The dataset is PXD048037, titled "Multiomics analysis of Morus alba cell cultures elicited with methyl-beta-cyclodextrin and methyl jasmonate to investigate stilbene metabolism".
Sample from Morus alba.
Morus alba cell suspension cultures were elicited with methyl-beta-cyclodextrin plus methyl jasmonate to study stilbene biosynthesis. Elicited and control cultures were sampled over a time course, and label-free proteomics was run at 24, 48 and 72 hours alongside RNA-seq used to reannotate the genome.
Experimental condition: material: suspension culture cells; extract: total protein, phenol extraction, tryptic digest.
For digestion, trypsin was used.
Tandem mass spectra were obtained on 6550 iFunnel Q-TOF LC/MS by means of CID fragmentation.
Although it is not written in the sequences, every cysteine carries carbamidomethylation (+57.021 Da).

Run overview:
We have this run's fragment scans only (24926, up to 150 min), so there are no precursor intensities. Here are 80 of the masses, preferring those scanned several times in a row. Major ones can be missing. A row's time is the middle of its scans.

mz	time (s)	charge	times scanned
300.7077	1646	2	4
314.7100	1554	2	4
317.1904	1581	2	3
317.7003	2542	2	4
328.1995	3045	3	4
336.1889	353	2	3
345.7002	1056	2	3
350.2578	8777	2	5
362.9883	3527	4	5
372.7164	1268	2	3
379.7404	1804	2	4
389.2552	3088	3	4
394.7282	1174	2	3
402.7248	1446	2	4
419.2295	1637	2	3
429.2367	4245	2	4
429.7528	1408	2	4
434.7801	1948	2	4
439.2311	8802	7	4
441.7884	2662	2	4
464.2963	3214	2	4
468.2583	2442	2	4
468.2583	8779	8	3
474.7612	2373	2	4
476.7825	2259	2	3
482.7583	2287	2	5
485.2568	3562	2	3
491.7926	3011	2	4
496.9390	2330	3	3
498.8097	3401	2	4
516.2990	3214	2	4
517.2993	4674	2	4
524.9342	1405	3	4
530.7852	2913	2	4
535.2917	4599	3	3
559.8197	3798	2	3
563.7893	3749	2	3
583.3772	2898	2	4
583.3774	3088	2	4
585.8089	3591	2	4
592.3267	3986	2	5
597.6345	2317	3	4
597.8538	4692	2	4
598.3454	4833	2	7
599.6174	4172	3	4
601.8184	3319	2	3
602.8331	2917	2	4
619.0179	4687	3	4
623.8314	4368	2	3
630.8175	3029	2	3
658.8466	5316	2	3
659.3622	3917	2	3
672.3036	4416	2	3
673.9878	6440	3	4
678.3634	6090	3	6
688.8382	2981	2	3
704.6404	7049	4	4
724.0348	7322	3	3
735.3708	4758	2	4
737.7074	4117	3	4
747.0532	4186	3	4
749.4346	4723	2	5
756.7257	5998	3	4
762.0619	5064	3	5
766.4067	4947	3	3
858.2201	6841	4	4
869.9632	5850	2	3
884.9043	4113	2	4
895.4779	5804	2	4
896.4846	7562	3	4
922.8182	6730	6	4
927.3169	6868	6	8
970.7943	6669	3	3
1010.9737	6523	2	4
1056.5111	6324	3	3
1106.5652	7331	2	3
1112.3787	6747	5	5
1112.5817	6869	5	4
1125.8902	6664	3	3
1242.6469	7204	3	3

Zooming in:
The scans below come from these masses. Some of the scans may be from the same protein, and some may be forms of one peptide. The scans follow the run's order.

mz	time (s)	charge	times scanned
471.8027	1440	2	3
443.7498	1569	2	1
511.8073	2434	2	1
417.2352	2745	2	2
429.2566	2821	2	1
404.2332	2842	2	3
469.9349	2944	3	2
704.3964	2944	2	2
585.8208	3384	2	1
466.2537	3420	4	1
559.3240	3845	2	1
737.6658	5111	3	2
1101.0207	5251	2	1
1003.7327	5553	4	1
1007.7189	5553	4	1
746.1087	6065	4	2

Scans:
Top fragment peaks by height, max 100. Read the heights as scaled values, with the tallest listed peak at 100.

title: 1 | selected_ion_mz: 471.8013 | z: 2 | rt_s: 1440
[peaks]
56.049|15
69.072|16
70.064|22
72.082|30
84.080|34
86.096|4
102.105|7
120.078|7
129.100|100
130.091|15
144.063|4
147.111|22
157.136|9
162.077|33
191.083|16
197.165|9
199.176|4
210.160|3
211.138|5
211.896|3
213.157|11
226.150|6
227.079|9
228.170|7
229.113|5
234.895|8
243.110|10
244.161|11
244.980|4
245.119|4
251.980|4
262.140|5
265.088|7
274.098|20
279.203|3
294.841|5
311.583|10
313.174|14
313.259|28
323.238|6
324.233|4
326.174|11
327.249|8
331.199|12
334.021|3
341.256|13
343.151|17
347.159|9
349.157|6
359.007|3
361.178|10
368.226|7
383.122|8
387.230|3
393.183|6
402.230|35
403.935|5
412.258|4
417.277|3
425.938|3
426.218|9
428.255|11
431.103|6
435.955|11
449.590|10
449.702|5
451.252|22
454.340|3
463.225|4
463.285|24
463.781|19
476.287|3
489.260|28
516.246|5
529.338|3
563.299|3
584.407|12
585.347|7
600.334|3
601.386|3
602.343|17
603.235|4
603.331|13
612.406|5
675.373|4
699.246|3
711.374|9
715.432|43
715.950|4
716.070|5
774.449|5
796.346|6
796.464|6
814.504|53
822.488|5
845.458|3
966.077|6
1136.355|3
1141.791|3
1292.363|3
Possible identities:
- KVIISAPSK | confident, 99%
Protein: Glyceraldehyde-3-phosphate dehydrogenase (L484_006727, W9RTC6, Morus notabilis)
Fragment ions: 70.06 (imm. P), 72.08 (imm. V), 84.08 (imm. K-NH3), 86.10 (imm. L/I), 147.11 (y1), 210.16 (b2-H2O), 228.17 (b2), 313.26 (a3), 323.24 (b3-H2O), 324.23 (b3-NH3), 331.20 (y3), 341.26 (b3), 402.23 (y4), 454.34 (b4), 463.29 (prec-NH3++), 489.26 (y5), 584.41 (a6), 602.34 (y6), 612.41 (b6), 715.43 (y7), 814.50 (y8)

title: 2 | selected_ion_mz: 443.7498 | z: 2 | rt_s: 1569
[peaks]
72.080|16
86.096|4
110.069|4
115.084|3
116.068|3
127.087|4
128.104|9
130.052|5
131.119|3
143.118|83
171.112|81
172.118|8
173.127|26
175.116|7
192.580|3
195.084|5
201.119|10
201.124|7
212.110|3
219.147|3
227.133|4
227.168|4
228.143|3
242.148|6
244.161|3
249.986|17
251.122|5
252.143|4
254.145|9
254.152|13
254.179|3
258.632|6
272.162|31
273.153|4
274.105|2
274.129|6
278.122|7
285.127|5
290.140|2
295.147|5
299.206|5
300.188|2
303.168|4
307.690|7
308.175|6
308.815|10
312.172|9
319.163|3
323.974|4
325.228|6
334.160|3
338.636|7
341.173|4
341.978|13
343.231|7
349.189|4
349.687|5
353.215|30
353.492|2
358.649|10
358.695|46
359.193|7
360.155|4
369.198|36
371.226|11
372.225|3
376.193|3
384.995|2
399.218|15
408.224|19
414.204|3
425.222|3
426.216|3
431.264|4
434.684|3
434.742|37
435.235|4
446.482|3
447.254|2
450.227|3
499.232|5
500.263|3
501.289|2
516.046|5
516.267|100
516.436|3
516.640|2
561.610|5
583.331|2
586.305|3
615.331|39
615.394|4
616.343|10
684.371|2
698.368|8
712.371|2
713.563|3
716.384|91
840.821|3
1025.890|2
Possible identities:
- AVTVFGHR | confident, 99%
Protein: Glyceraldehyde-3-phosphate dehydrogenase (L484_006727, W9RTC6, Morus notabilis)
Fragment ions: 72.08 (imm. V), 110.07 (imm. H), 143.12 (a2), 171.11 (b2), 173.13 (internal VT-CO), 175.12 (y1), 201.12 (internal VT), 244.16 (a3), 254.15 (b3-H2O), 258.63 (y4++), 272.16 (b3), 295.15 (y2-NH3), 300.19 (internal VTV), 308.18 (y5++), 312.17 (y2), 343.23 (a4), 349.69 (y6-H2O++), 353.22 (b4-H2O), 358.70 (y6++), 369.20 (y3), 371.23 (b4), 399.22 (y7-H2O++), 408.22 (y7++), 434.74 (prec-H2O++), 435.24 (prec-NH3++), 499.23 (y4-NH3), 516.27 (y4), 615.33 (y5), 698.37 (y6-H2O), 712.37 (b7), 716.38 (y6)

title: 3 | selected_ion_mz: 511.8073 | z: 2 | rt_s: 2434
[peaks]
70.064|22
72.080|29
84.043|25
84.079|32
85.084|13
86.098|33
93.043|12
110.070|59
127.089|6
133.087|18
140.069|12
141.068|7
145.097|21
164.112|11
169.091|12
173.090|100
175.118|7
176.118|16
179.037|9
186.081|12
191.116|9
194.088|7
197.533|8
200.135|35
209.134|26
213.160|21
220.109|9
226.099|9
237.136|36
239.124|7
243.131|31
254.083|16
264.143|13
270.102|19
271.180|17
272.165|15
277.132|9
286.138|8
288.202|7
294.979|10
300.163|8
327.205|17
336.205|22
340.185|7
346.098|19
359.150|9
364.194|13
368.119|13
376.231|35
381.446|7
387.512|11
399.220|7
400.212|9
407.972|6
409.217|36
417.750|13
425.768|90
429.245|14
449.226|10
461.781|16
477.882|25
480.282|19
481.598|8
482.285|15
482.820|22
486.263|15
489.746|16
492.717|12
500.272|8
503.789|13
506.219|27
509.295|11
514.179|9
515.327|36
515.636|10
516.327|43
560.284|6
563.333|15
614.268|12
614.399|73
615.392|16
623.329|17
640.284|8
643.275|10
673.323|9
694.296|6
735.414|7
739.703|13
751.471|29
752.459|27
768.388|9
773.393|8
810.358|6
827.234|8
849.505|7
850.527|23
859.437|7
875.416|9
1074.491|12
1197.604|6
Possible identities:
- TAVHVNLIR | confident, 99%
Protein: UBA and UBX domain-containing protein (L484_014152, W9RY20, Morus notabilis)
Fragment ions: 72.08 (imm. V), 86.10 (imm. L/I), 110.07 (imm. H), 145.10 (a2), 173.09 (b2), 175.12 (y1), 271.18 (y2-NH3), 272.17 (b3), 288.20 (y2), 327.21 (internal VNL), 376.23 (y6++), 409.22 (b4), 425.77 (y7++), 515.33 (y4), 614.40 (y5), 735.41 (b7), 751.47 (y6), 850.53 (y7)

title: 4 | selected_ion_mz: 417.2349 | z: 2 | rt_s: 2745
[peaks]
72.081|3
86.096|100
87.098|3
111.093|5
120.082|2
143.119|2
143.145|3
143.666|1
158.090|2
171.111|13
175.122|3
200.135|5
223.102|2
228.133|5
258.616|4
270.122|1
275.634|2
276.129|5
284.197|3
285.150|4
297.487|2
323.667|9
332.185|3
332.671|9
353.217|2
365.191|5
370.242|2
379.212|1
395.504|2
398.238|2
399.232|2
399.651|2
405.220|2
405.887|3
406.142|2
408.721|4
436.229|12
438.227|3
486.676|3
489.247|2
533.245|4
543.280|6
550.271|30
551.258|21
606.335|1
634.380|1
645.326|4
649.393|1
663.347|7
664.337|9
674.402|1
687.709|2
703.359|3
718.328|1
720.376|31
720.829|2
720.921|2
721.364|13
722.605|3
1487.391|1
Possible identities:
- IGINGFGR | confident, 99%
Protein: Glyceraldehyde-3-phosphate dehydrogenase (L484_006727, W9RTC6, Morus notabilis)
Fragment ions: 86.10 (imm. L/I), 87.10 (imm. L/I isotope), 120.08 (imm. F), 143.12 (a2), 158.09 (y1-NH3), 171.11 (b2), 175.12 (y1), 228.13 (internal IN), 284.20 (b3), 323.67 (y6-NH3++), 332.19 (y6++), 370.24 (a4), 379.21 (y3), 398.24 (b4), 408.72 (prec-NH3++), 436.23 (y4), 438.23 (b5-NH3), 533.25 (y5-NH3), 550.27 (y5), 663.35 (y6), 703.36 (y7-NH3), 720.38 (y7)

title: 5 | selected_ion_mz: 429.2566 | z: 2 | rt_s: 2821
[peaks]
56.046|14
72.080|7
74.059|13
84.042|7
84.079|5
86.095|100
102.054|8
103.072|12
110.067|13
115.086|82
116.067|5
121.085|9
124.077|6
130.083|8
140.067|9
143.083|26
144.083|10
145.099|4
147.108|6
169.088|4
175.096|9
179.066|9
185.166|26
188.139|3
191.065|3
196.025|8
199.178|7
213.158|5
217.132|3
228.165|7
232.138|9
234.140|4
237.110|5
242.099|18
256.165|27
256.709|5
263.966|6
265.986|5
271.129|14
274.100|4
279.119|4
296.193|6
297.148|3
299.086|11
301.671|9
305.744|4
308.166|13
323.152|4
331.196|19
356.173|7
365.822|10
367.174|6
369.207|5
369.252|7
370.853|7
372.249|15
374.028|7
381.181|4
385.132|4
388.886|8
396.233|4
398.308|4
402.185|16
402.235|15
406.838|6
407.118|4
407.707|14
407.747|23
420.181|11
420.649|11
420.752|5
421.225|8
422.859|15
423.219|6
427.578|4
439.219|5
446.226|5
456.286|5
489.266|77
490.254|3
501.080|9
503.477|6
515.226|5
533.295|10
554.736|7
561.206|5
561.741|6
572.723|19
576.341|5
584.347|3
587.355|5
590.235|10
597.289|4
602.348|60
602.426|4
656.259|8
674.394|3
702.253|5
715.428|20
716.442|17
Against scan 1, this peptide measures about 85.09 Da lighter. The peaks in common include that scan's y3, y4, y5, y6 and y7. Shifted by that mass: scan 1's b2 to 143.08 (b1 here), b3 to 256.17 (b2 here), b4 to 369.25 (b3 here).
Possible identities:
- [Carbamyl]-VIISAPSK | leaning, 80%
Protein: Glyceraldehyde-3-phosphate dehydrogenase (L484_006727, W9RTC6, Morus notabilis), if the peptide is right
Fragment ions: 72.08 (imm. V), 86.10 (imm. L/I), 115.09 (a1), 143.08 (b1), 256.17 (b2), 331.20 (y3), 369.25 (b3), 402.24 (y4), 420.75 (prec-NH3++), 456.29 (b4), 489.27 (y5), 584.35 (y6-H2O), 602.35 (y6), 715.43 (y7)

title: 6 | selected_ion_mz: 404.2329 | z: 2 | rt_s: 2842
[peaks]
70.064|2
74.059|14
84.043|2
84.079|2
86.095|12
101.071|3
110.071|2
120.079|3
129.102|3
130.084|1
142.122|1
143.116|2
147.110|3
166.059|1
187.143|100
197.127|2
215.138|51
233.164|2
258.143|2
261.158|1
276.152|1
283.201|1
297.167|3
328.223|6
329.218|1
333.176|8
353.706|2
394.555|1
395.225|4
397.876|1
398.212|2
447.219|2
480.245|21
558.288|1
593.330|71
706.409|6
Possible identities:
- TLLFGEK | confident, 99%
Protein: Glyceraldehyde-3-phosphate dehydrogenase (L484_006727, W9RTC6, Morus notabilis)
Fragment ions: 74.06 (a1), 84.04 (imm. E-H2O), 84.08 (imm. K-NH3), 86.10 (imm. L/I), 120.08 (imm. F), 129.10 (y1-H2O), 130.08 (y1-NH3), 147.11 (y1), 187.14 (a2), 197.13 (b2-H2O), 215.14 (b2), 233.16 (internal LF-CO), 258.14 (y2-H2O), 261.16 (internal LF), 276.15 (y2), 297.17 (y5++), 328.22 (b3), 333.18 (y3), 353.71 (y6++), 395.23 (prec-H2O++), 447.22 (internal LFGE), 480.25 (y4), 593.33 (y5), 706.41 (y6)

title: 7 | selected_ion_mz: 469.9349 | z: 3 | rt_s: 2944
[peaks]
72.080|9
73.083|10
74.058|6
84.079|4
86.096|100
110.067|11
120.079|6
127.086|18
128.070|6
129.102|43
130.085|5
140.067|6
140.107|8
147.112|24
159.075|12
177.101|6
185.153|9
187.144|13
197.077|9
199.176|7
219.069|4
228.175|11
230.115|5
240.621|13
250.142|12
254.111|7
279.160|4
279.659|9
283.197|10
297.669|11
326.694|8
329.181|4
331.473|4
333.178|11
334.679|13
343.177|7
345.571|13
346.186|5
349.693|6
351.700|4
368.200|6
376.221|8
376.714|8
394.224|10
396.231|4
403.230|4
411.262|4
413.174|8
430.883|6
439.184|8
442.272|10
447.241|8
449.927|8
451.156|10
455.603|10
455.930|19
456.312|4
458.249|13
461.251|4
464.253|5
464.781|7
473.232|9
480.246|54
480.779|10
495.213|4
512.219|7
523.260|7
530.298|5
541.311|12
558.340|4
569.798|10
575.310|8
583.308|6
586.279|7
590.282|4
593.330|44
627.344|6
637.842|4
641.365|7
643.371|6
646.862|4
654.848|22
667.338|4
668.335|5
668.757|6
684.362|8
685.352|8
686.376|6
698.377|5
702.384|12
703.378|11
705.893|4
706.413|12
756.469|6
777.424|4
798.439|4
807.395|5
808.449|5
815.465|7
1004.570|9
Against scan 6, this peptide measures about 600.33 Da heavier. The peaks in common include that scan's y1, y3, y4, y5 and y6. Moved by the same mass: that scan's b2 to 815.47 (b7 here).
Possible identities:
- VKDSK[Carbamyl]TLLFGEK | tentative, 55%
- [Carbamyl]-VKDSKTLLFGEK | doubtful, 25%
- VK[Carbamyl]DSKTLLFGEK | doubtful, 10%
The doubt is over which residue is modified.
Protein: Glyceraldehyde-3-phosphate dehydrogenase (L484_006727, W9RTC6, Morus notabilis)
Fragment ions under the best match: 72.08 (imm. V), 86.10 (imm. L/I), 120.08 (imm. F), 129.10 (y1-H2O), 130.09 (y1-NH3), 147.11 (y1), 228.18 (b2), 333.18 (y3), 343.18 (b6-NH3++), 351.70 (b6++), 464.25 (prec-NH3+++), 464.78 (b8++), 480.25 (y4), 480.78 (y8-H2O++), 575.31 (y5-H2O), 593.33 (y5), 684.36 (b6-H2O), 685.35 (b6-NH3), 702.38 (b6), 706.41 (y6), 798.44 (b7-NH3), 815.47 (b7)

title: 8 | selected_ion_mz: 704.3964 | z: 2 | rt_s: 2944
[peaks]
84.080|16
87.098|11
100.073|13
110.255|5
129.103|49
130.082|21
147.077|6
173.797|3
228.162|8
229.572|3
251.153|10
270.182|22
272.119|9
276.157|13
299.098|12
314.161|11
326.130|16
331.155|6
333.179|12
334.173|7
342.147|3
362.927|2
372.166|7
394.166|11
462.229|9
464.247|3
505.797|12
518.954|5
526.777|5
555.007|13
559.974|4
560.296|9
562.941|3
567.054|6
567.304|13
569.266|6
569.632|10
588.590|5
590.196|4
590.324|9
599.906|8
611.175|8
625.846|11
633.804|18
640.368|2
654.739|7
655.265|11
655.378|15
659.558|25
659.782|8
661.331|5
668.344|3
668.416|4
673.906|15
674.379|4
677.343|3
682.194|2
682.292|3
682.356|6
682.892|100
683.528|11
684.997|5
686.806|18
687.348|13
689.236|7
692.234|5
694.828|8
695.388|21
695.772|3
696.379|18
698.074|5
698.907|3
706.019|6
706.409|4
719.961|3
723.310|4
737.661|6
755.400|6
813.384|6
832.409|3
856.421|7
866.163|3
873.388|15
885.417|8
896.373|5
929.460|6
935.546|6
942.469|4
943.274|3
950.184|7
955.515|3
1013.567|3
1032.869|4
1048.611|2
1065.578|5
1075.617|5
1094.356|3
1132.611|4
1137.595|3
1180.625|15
Possible identities: unassigned

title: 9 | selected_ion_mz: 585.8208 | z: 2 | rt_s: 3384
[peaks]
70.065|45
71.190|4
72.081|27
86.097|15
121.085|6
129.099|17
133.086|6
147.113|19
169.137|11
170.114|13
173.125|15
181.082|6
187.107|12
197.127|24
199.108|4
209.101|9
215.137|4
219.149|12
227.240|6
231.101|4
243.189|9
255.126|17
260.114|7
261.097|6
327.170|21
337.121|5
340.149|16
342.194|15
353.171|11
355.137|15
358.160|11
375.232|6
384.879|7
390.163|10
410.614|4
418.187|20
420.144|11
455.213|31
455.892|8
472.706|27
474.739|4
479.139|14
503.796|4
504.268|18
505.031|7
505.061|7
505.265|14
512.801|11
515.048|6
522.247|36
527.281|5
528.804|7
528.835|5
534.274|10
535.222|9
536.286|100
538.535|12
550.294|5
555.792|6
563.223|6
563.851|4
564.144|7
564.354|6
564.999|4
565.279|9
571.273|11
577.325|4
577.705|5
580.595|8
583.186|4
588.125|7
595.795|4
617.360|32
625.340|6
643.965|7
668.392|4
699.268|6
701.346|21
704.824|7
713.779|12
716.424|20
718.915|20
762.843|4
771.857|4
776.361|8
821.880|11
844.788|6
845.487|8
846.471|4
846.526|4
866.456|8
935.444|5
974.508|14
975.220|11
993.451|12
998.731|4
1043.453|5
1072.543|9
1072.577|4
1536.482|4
Possible identities:
- VPEEVLESIR | confident, 99%
Protein: Isocitrate dehydrogenase [NAD] regulatory subunit 1 (L484_006591, W9S8T8, Morus notabilis)
Fragment ions: 70.07 (imm. P), 72.08 (imm. V), 86.10 (imm. L/I), 169.14 (a2), 197.13 (b2), 340.15 (internal EEV-H2O), 358.16 (internal EEV), 375.23 (y3), 455.21 (b4), 504.27 (y4), 527.28 (y9-H2O++), 536.29 (y9++), 617.36 (y5), 716.42 (y6), 974.51 (y8)

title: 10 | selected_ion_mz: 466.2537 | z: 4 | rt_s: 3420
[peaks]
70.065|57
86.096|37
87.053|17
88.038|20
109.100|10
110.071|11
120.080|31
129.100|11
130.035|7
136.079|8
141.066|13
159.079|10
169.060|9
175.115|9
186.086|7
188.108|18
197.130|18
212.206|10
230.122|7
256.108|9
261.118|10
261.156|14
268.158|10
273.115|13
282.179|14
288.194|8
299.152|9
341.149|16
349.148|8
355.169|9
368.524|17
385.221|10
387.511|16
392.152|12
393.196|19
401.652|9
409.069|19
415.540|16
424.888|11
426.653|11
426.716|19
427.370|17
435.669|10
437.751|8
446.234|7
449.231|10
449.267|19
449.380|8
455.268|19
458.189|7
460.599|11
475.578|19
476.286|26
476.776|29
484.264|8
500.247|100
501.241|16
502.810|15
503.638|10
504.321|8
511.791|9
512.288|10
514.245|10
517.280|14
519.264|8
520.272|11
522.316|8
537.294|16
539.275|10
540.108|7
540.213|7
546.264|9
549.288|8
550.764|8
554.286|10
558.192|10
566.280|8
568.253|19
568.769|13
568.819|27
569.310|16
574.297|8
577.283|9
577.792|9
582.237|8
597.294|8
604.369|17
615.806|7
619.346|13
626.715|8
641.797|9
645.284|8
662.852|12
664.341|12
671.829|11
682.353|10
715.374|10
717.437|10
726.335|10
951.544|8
Possible identities:
- RLDDPENASFLESIKK | fairly confident, 90%
Protein: UBA and UBX domain-containing protein (L484_014152, W9RY20, Morus notabilis)
Fragment ions: 70.07 (imm. P), 86.10 (imm. L/I), 88.04 (imm. D), 120.08 (imm. F), 129.10 (y1-H2O), 299.15 (b5++), 385.22 (b3), 476.29 (y8++), 500.25 (b4), 511.79 (y9++), 512.29 (y9++ isotope), 568.82 (y10++), 597.29 (b5), 604.37 (y5), 717.44 (y6), 726.34 (b6), 951.54 (y8)

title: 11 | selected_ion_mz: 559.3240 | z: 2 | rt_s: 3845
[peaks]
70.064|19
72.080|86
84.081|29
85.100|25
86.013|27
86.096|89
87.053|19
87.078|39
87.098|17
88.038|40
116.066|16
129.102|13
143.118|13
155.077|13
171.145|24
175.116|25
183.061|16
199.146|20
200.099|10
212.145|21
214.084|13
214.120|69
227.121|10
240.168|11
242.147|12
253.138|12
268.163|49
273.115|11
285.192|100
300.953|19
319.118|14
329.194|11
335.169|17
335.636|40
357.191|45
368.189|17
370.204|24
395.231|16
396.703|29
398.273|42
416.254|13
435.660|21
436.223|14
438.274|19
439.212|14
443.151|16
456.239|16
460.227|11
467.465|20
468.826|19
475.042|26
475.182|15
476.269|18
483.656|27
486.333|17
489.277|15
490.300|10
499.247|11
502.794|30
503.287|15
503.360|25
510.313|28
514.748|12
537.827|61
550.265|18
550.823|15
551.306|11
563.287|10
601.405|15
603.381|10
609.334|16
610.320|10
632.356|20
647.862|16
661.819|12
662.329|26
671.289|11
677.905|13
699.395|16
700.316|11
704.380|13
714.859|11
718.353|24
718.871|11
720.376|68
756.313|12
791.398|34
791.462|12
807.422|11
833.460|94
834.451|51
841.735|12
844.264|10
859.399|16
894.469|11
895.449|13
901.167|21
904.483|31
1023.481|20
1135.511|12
Relative to scan 4, the neutral mass is about 284.18 Da heavier. The peaks in common include scan 4's y1, y4, y5 and y7.
Possible identities:
- IK[Carbamyl]IGINGFGR | leaning, 80%
- [Carbamyl]-IKIGINGFGR | doubtful, 5%
The doubt is over which residue is modified.
Protein: Glyceraldehyde-3-phosphate dehydrogenase (L484_006727, W9RTC6, Morus notabilis)
Fragment ions under the best match: 86.10 (imm. L/I), 87.05 (imm. N), 175.12 (y1), 268.16 (b2-NH3), 285.19 (b2), 398.27 (b3), 436.22 (y4), 438.27 (b4-NH3), 502.79 (y9++), 550.27 (y5), 550.82 (prec-NH3++), 720.38 (y7), 833.46 (y8)

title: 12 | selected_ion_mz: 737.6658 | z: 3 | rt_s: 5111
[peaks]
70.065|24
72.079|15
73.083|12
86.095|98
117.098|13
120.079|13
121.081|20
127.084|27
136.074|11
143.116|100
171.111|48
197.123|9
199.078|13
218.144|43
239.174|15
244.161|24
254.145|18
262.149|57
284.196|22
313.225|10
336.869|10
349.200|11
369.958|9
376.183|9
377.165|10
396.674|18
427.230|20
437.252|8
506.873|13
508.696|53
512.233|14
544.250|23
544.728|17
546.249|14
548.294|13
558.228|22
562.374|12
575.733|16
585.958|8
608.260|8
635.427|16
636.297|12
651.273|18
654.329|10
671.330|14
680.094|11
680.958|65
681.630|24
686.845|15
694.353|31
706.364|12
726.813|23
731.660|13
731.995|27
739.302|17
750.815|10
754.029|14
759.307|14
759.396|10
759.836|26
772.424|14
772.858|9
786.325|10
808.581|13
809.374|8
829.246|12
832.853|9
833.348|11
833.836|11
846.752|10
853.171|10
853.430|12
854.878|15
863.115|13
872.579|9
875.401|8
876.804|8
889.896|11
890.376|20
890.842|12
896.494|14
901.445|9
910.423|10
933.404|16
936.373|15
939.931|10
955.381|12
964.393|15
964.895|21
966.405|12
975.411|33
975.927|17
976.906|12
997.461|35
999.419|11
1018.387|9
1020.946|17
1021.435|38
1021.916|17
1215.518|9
Possible identities:
- GILGYTEEDVVSTDFIGDSR, carrying a calcium ion in place of two protons (+37.947 Da) at an undetermined site | tentative, 40%
Protein: a variant or close relative of Glyceraldehyde-3-phosphate dehydrogenase (L484_006727, W9RTC6, Morus notabilis), if the peptide is right
Fragment ions: 72.08 (imm. V), 86.10 (imm. L/I), 120.08 (imm. F), 136.07 (imm. Y), 143.12 (a2), 171.11 (b2), 262.15 (y2), 284.20 (b3), 376.18 (internal DFI), 396.67 (y7-NH3++), 680.96 (y18+++), 694.35 (y6), 731.66 (prec-H2O+++), 732.00 (prec-NH3+++), 739.30 (y13++), 809.37 (y7), 910.42 (y8), 955.38 (y17-H2O++), 964.39 (y17++), 964.90 (y17++ isotope), 997.46 (y9), 1020.95 (y18++)

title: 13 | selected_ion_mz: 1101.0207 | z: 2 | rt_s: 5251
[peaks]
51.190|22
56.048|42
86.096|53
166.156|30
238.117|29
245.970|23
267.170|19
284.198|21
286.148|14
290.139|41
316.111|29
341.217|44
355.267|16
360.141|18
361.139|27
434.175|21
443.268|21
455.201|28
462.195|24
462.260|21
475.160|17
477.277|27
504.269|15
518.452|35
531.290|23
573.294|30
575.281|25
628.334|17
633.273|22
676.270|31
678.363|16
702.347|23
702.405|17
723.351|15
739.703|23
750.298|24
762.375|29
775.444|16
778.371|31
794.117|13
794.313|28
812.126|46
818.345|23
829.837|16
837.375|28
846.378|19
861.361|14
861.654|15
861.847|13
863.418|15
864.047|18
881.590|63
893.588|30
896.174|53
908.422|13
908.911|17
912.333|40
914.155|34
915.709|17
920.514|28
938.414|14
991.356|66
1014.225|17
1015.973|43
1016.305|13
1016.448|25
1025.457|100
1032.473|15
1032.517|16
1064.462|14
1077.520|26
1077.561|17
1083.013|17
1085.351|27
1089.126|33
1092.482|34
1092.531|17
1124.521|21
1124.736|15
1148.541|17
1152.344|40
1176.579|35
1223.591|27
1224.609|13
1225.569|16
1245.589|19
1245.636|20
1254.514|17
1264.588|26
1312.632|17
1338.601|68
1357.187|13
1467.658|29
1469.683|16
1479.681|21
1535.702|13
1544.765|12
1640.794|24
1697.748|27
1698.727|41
Possible identities:
- GILGYTEEDVVSTDFIGDS[Formyl]R | fairly confident, 85%
Protein: a variant or close relative of Glyceraldehyde-3-phosphate dehydrogenase (L484_006727, W9RTC6, Morus notabilis)
Fragment ions: 86.10 (imm. L/I), 284.20 (b3), 341.22 (b4), 360.14 (internal TEE), 462.20 (y4), 575.28 (y5), 837.38 (y7), 863.42 (b8), 938.41 (y8), 1015.97 (y18++), 1025.46 (y9), 1077.52 (b10), 1124.52 (y10), 1176.58 (b11), 1223.59 (y11), 1245.59 (b12-H2O), 1338.60 (y12), 1467.66 (y13), 1479.68 (b14), 1697.75 (y15)

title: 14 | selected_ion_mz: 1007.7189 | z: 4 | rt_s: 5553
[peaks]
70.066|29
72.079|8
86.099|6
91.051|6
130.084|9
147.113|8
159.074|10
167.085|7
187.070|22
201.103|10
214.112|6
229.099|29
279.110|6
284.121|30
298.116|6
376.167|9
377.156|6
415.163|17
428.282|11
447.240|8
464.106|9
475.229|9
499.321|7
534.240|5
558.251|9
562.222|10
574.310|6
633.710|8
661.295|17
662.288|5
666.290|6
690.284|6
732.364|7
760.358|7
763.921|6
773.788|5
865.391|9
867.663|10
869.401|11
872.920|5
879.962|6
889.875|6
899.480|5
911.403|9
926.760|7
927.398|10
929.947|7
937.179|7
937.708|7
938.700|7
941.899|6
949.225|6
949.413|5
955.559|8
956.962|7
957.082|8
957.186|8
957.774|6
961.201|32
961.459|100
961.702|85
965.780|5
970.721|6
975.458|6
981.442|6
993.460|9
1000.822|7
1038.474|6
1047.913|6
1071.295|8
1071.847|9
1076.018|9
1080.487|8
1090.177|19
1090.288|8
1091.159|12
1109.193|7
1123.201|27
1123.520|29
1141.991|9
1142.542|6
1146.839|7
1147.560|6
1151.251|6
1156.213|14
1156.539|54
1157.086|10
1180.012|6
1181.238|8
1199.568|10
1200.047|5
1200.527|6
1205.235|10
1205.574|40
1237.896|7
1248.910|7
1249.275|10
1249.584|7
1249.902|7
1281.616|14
Possible identities:
- DAPMFVVGVNEHEYKPELDIVSNASCTTNCLAPLAK with a calcium ion in place of two protons (+37.947 Da); the site is not settled | tentative, 40%
Protein: Glyceraldehyde-3-phosphate dehydrogenase (L484_006727, W9RTC6, Morus notabilis), if the peptide is right
Fragment ions: 70.07 (imm. P), 72.08 (imm. V), 86.10 (imm. L/I), 130.08 (y1-NH3), 147.11 (y1), 159.07 (a2), 187.07 (b2), 284.12 (b3), 376.17 (internal PMF), 415.16 (b4), 428.28 (y4), 499.32 (y5), 562.22 (b5), 661.30 (b6), 760.36 (b7), 911.40 (y24+++), 961.20 (y34++++), 961.46 (y34++++ isotope), 961.70 (y34++++ 2nd isotope), 1038.47 (b18-H2O++), 1090.18 (y29+++), 1123.20 (y30+++), 1156.21 (y31+++), 1156.54 (y21++), 1205.24 (y32+++), 1205.57 (y32+++ isotope), 1248.91 (y33+++)

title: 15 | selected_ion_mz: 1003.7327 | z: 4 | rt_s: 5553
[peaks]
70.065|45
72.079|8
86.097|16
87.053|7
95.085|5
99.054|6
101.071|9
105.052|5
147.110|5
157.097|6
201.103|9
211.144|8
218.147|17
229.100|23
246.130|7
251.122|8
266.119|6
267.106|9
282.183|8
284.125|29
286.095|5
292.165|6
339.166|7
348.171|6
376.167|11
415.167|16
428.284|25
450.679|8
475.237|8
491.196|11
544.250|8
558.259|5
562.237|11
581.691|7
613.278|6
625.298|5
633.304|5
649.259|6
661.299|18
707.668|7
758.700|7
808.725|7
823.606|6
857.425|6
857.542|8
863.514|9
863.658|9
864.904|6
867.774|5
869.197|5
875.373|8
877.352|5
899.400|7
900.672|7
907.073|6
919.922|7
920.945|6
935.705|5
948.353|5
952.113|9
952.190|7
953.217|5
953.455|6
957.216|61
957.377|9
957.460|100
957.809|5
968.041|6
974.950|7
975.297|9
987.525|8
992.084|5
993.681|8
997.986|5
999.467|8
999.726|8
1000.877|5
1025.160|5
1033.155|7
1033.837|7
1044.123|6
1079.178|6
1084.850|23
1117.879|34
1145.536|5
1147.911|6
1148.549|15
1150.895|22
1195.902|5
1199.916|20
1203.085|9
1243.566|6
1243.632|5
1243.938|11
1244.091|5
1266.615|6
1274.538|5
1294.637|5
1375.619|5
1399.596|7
Possible identities:
- DAPMFVVGVNEHEYKPELDIVSNASCTTNCLAPLAK with a sodium ion in place of a proton (+21.982 Da); the site is not settled | tentative, 40%
Protein: Glyceraldehyde-3-phosphate dehydrogenase (L484_006727, W9RTC6, Morus notabilis), if the peptide is right
Fragment ions: 70.07 (imm. P), 72.08 (imm. V), 86.10 (imm. L/I), 147.11 (y1), 218.15 (y2), 266.12 (b3-H2O), 282.18 (internal LAP), 284.13 (b3), 376.17 (internal PMF), 415.17 (b4), 428.28 (y4), 475.24 (internal PMFV), 562.24 (b5), 633.30 (a6), 661.30 (b6), 808.73 (y22+++), 957.22 (y34++++), 957.46 (y34++++ isotope), 987.53 (y9), 999.47 (prec-NH3++++), 999.73 (prec-NH3++++ isotope), 1084.85 (y29+++), 1117.88 (y30+++), 1148.55 (y21++), 1150.90 (y31+++), 1199.92 (y32+++), 1203.09 (b21++)

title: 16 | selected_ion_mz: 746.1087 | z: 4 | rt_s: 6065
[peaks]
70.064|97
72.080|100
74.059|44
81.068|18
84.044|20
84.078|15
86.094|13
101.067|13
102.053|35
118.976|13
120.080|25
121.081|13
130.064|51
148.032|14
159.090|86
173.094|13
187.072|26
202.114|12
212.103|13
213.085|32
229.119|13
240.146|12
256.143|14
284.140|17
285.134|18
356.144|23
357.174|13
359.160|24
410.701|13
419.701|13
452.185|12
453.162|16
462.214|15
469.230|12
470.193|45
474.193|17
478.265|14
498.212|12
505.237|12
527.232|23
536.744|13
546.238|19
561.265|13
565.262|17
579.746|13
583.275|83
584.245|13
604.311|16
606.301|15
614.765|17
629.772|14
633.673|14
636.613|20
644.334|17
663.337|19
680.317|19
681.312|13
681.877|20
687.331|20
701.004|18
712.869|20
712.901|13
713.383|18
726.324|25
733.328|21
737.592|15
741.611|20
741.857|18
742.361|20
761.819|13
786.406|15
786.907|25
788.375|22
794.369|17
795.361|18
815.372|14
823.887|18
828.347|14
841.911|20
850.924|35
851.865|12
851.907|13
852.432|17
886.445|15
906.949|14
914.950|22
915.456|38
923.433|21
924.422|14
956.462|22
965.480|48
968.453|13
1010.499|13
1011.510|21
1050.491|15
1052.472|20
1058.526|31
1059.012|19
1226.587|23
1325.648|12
Possible identities: no reliable match

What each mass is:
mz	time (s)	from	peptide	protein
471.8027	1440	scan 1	KVIISAPSK	Glyceraldehyde-3-phosphate dehydrogenase (W9RTC6)
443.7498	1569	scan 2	AVTVFGHR	Glyceraldehyde-3-phosphate dehydrogenase (W9RTC6)
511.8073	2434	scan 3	TAVHVNLIR	UBA and UBX domain-containing protein (W9RY20)
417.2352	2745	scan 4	IGINGFGR	Glyceraldehyde-3-phosphate dehydrogenase (W9RTC6)
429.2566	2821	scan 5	[Carbamyl]-VIISAPSK (uncertain)	Glyceraldehyde-3-phosphate dehydrogenase (W9RTC6), if the peptide is right
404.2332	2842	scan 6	TLLFGEK	Glyceraldehyde-3-phosphate dehydrogenase (W9RTC6)
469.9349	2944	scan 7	VKDSK[Carbamyl]TLLFGEK (site uncertain)	Glyceraldehyde-3-phosphate dehydrogenase (W9RTC6)
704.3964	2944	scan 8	no label	-
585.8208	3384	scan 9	VPEEVLESIR	Isocitrate dehydrogenase [NAD] regulatory subunit 1 (W9S8T8)
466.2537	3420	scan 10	RLDDPENASFLESIKK	UBA and UBX domain-containing protein (W9RY20)
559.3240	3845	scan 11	IK[Carbamyl]IGINGFGR (site uncertain)	Glyceraldehyde-3-phosphate dehydrogenase (W9RTC6)
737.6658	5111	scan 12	GILGYTEEDVVSTDFIGDSR + a calcium ion in place of two protons (+37.947 Da) (site open) (only a guess)	a variant or close relative of Glyceraldehyde-3-phosphate dehydrogenase (W9RTC6), if the peptide is right
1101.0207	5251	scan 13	GILGYTEEDVVSTDFIGDS[Formyl]R	a variant or close relative of Glyceraldehyde-3-phosphate dehydrogenase (W9RTC6)
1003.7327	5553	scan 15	DAPMFVVGVNEHEYKPELDIVSNASCTTNCLAPLAK with a sodium ion in place of a proton (+21.982 Da); the site is not settled (only a guess)	Glyceraldehyde-3-phosphate dehydrogenase (W9RTC6), if the peptide is right
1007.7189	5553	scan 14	DAPMFVVGVNEHEYKPELDIVSNASCTTNCLAPLAK + a calcium ion in place of two protons (+37.947 Da) (site open) (only a guess)	Glyceraldehyde-3-phosphate dehydrogenase (W9RTC6), if the peptide is right
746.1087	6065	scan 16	no label	-

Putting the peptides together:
- Scans 1, 2, 4, 6, 7, 11 and 13: 7 peptides of Glyceraldehyde-3-phosphate dehydrogenase (L484_006727, W9RTC6, Morus notabilis) or of its close relatives. Scans 5, 12, 14 and 15 may belong here too.
- Scans 3 and 10: 2 peptides of UBA and UBX domain-containing protein (L484_014152, W9RY20, Morus notabilis). These scans cover residues 130-145 and 161-169 of its 297 residues.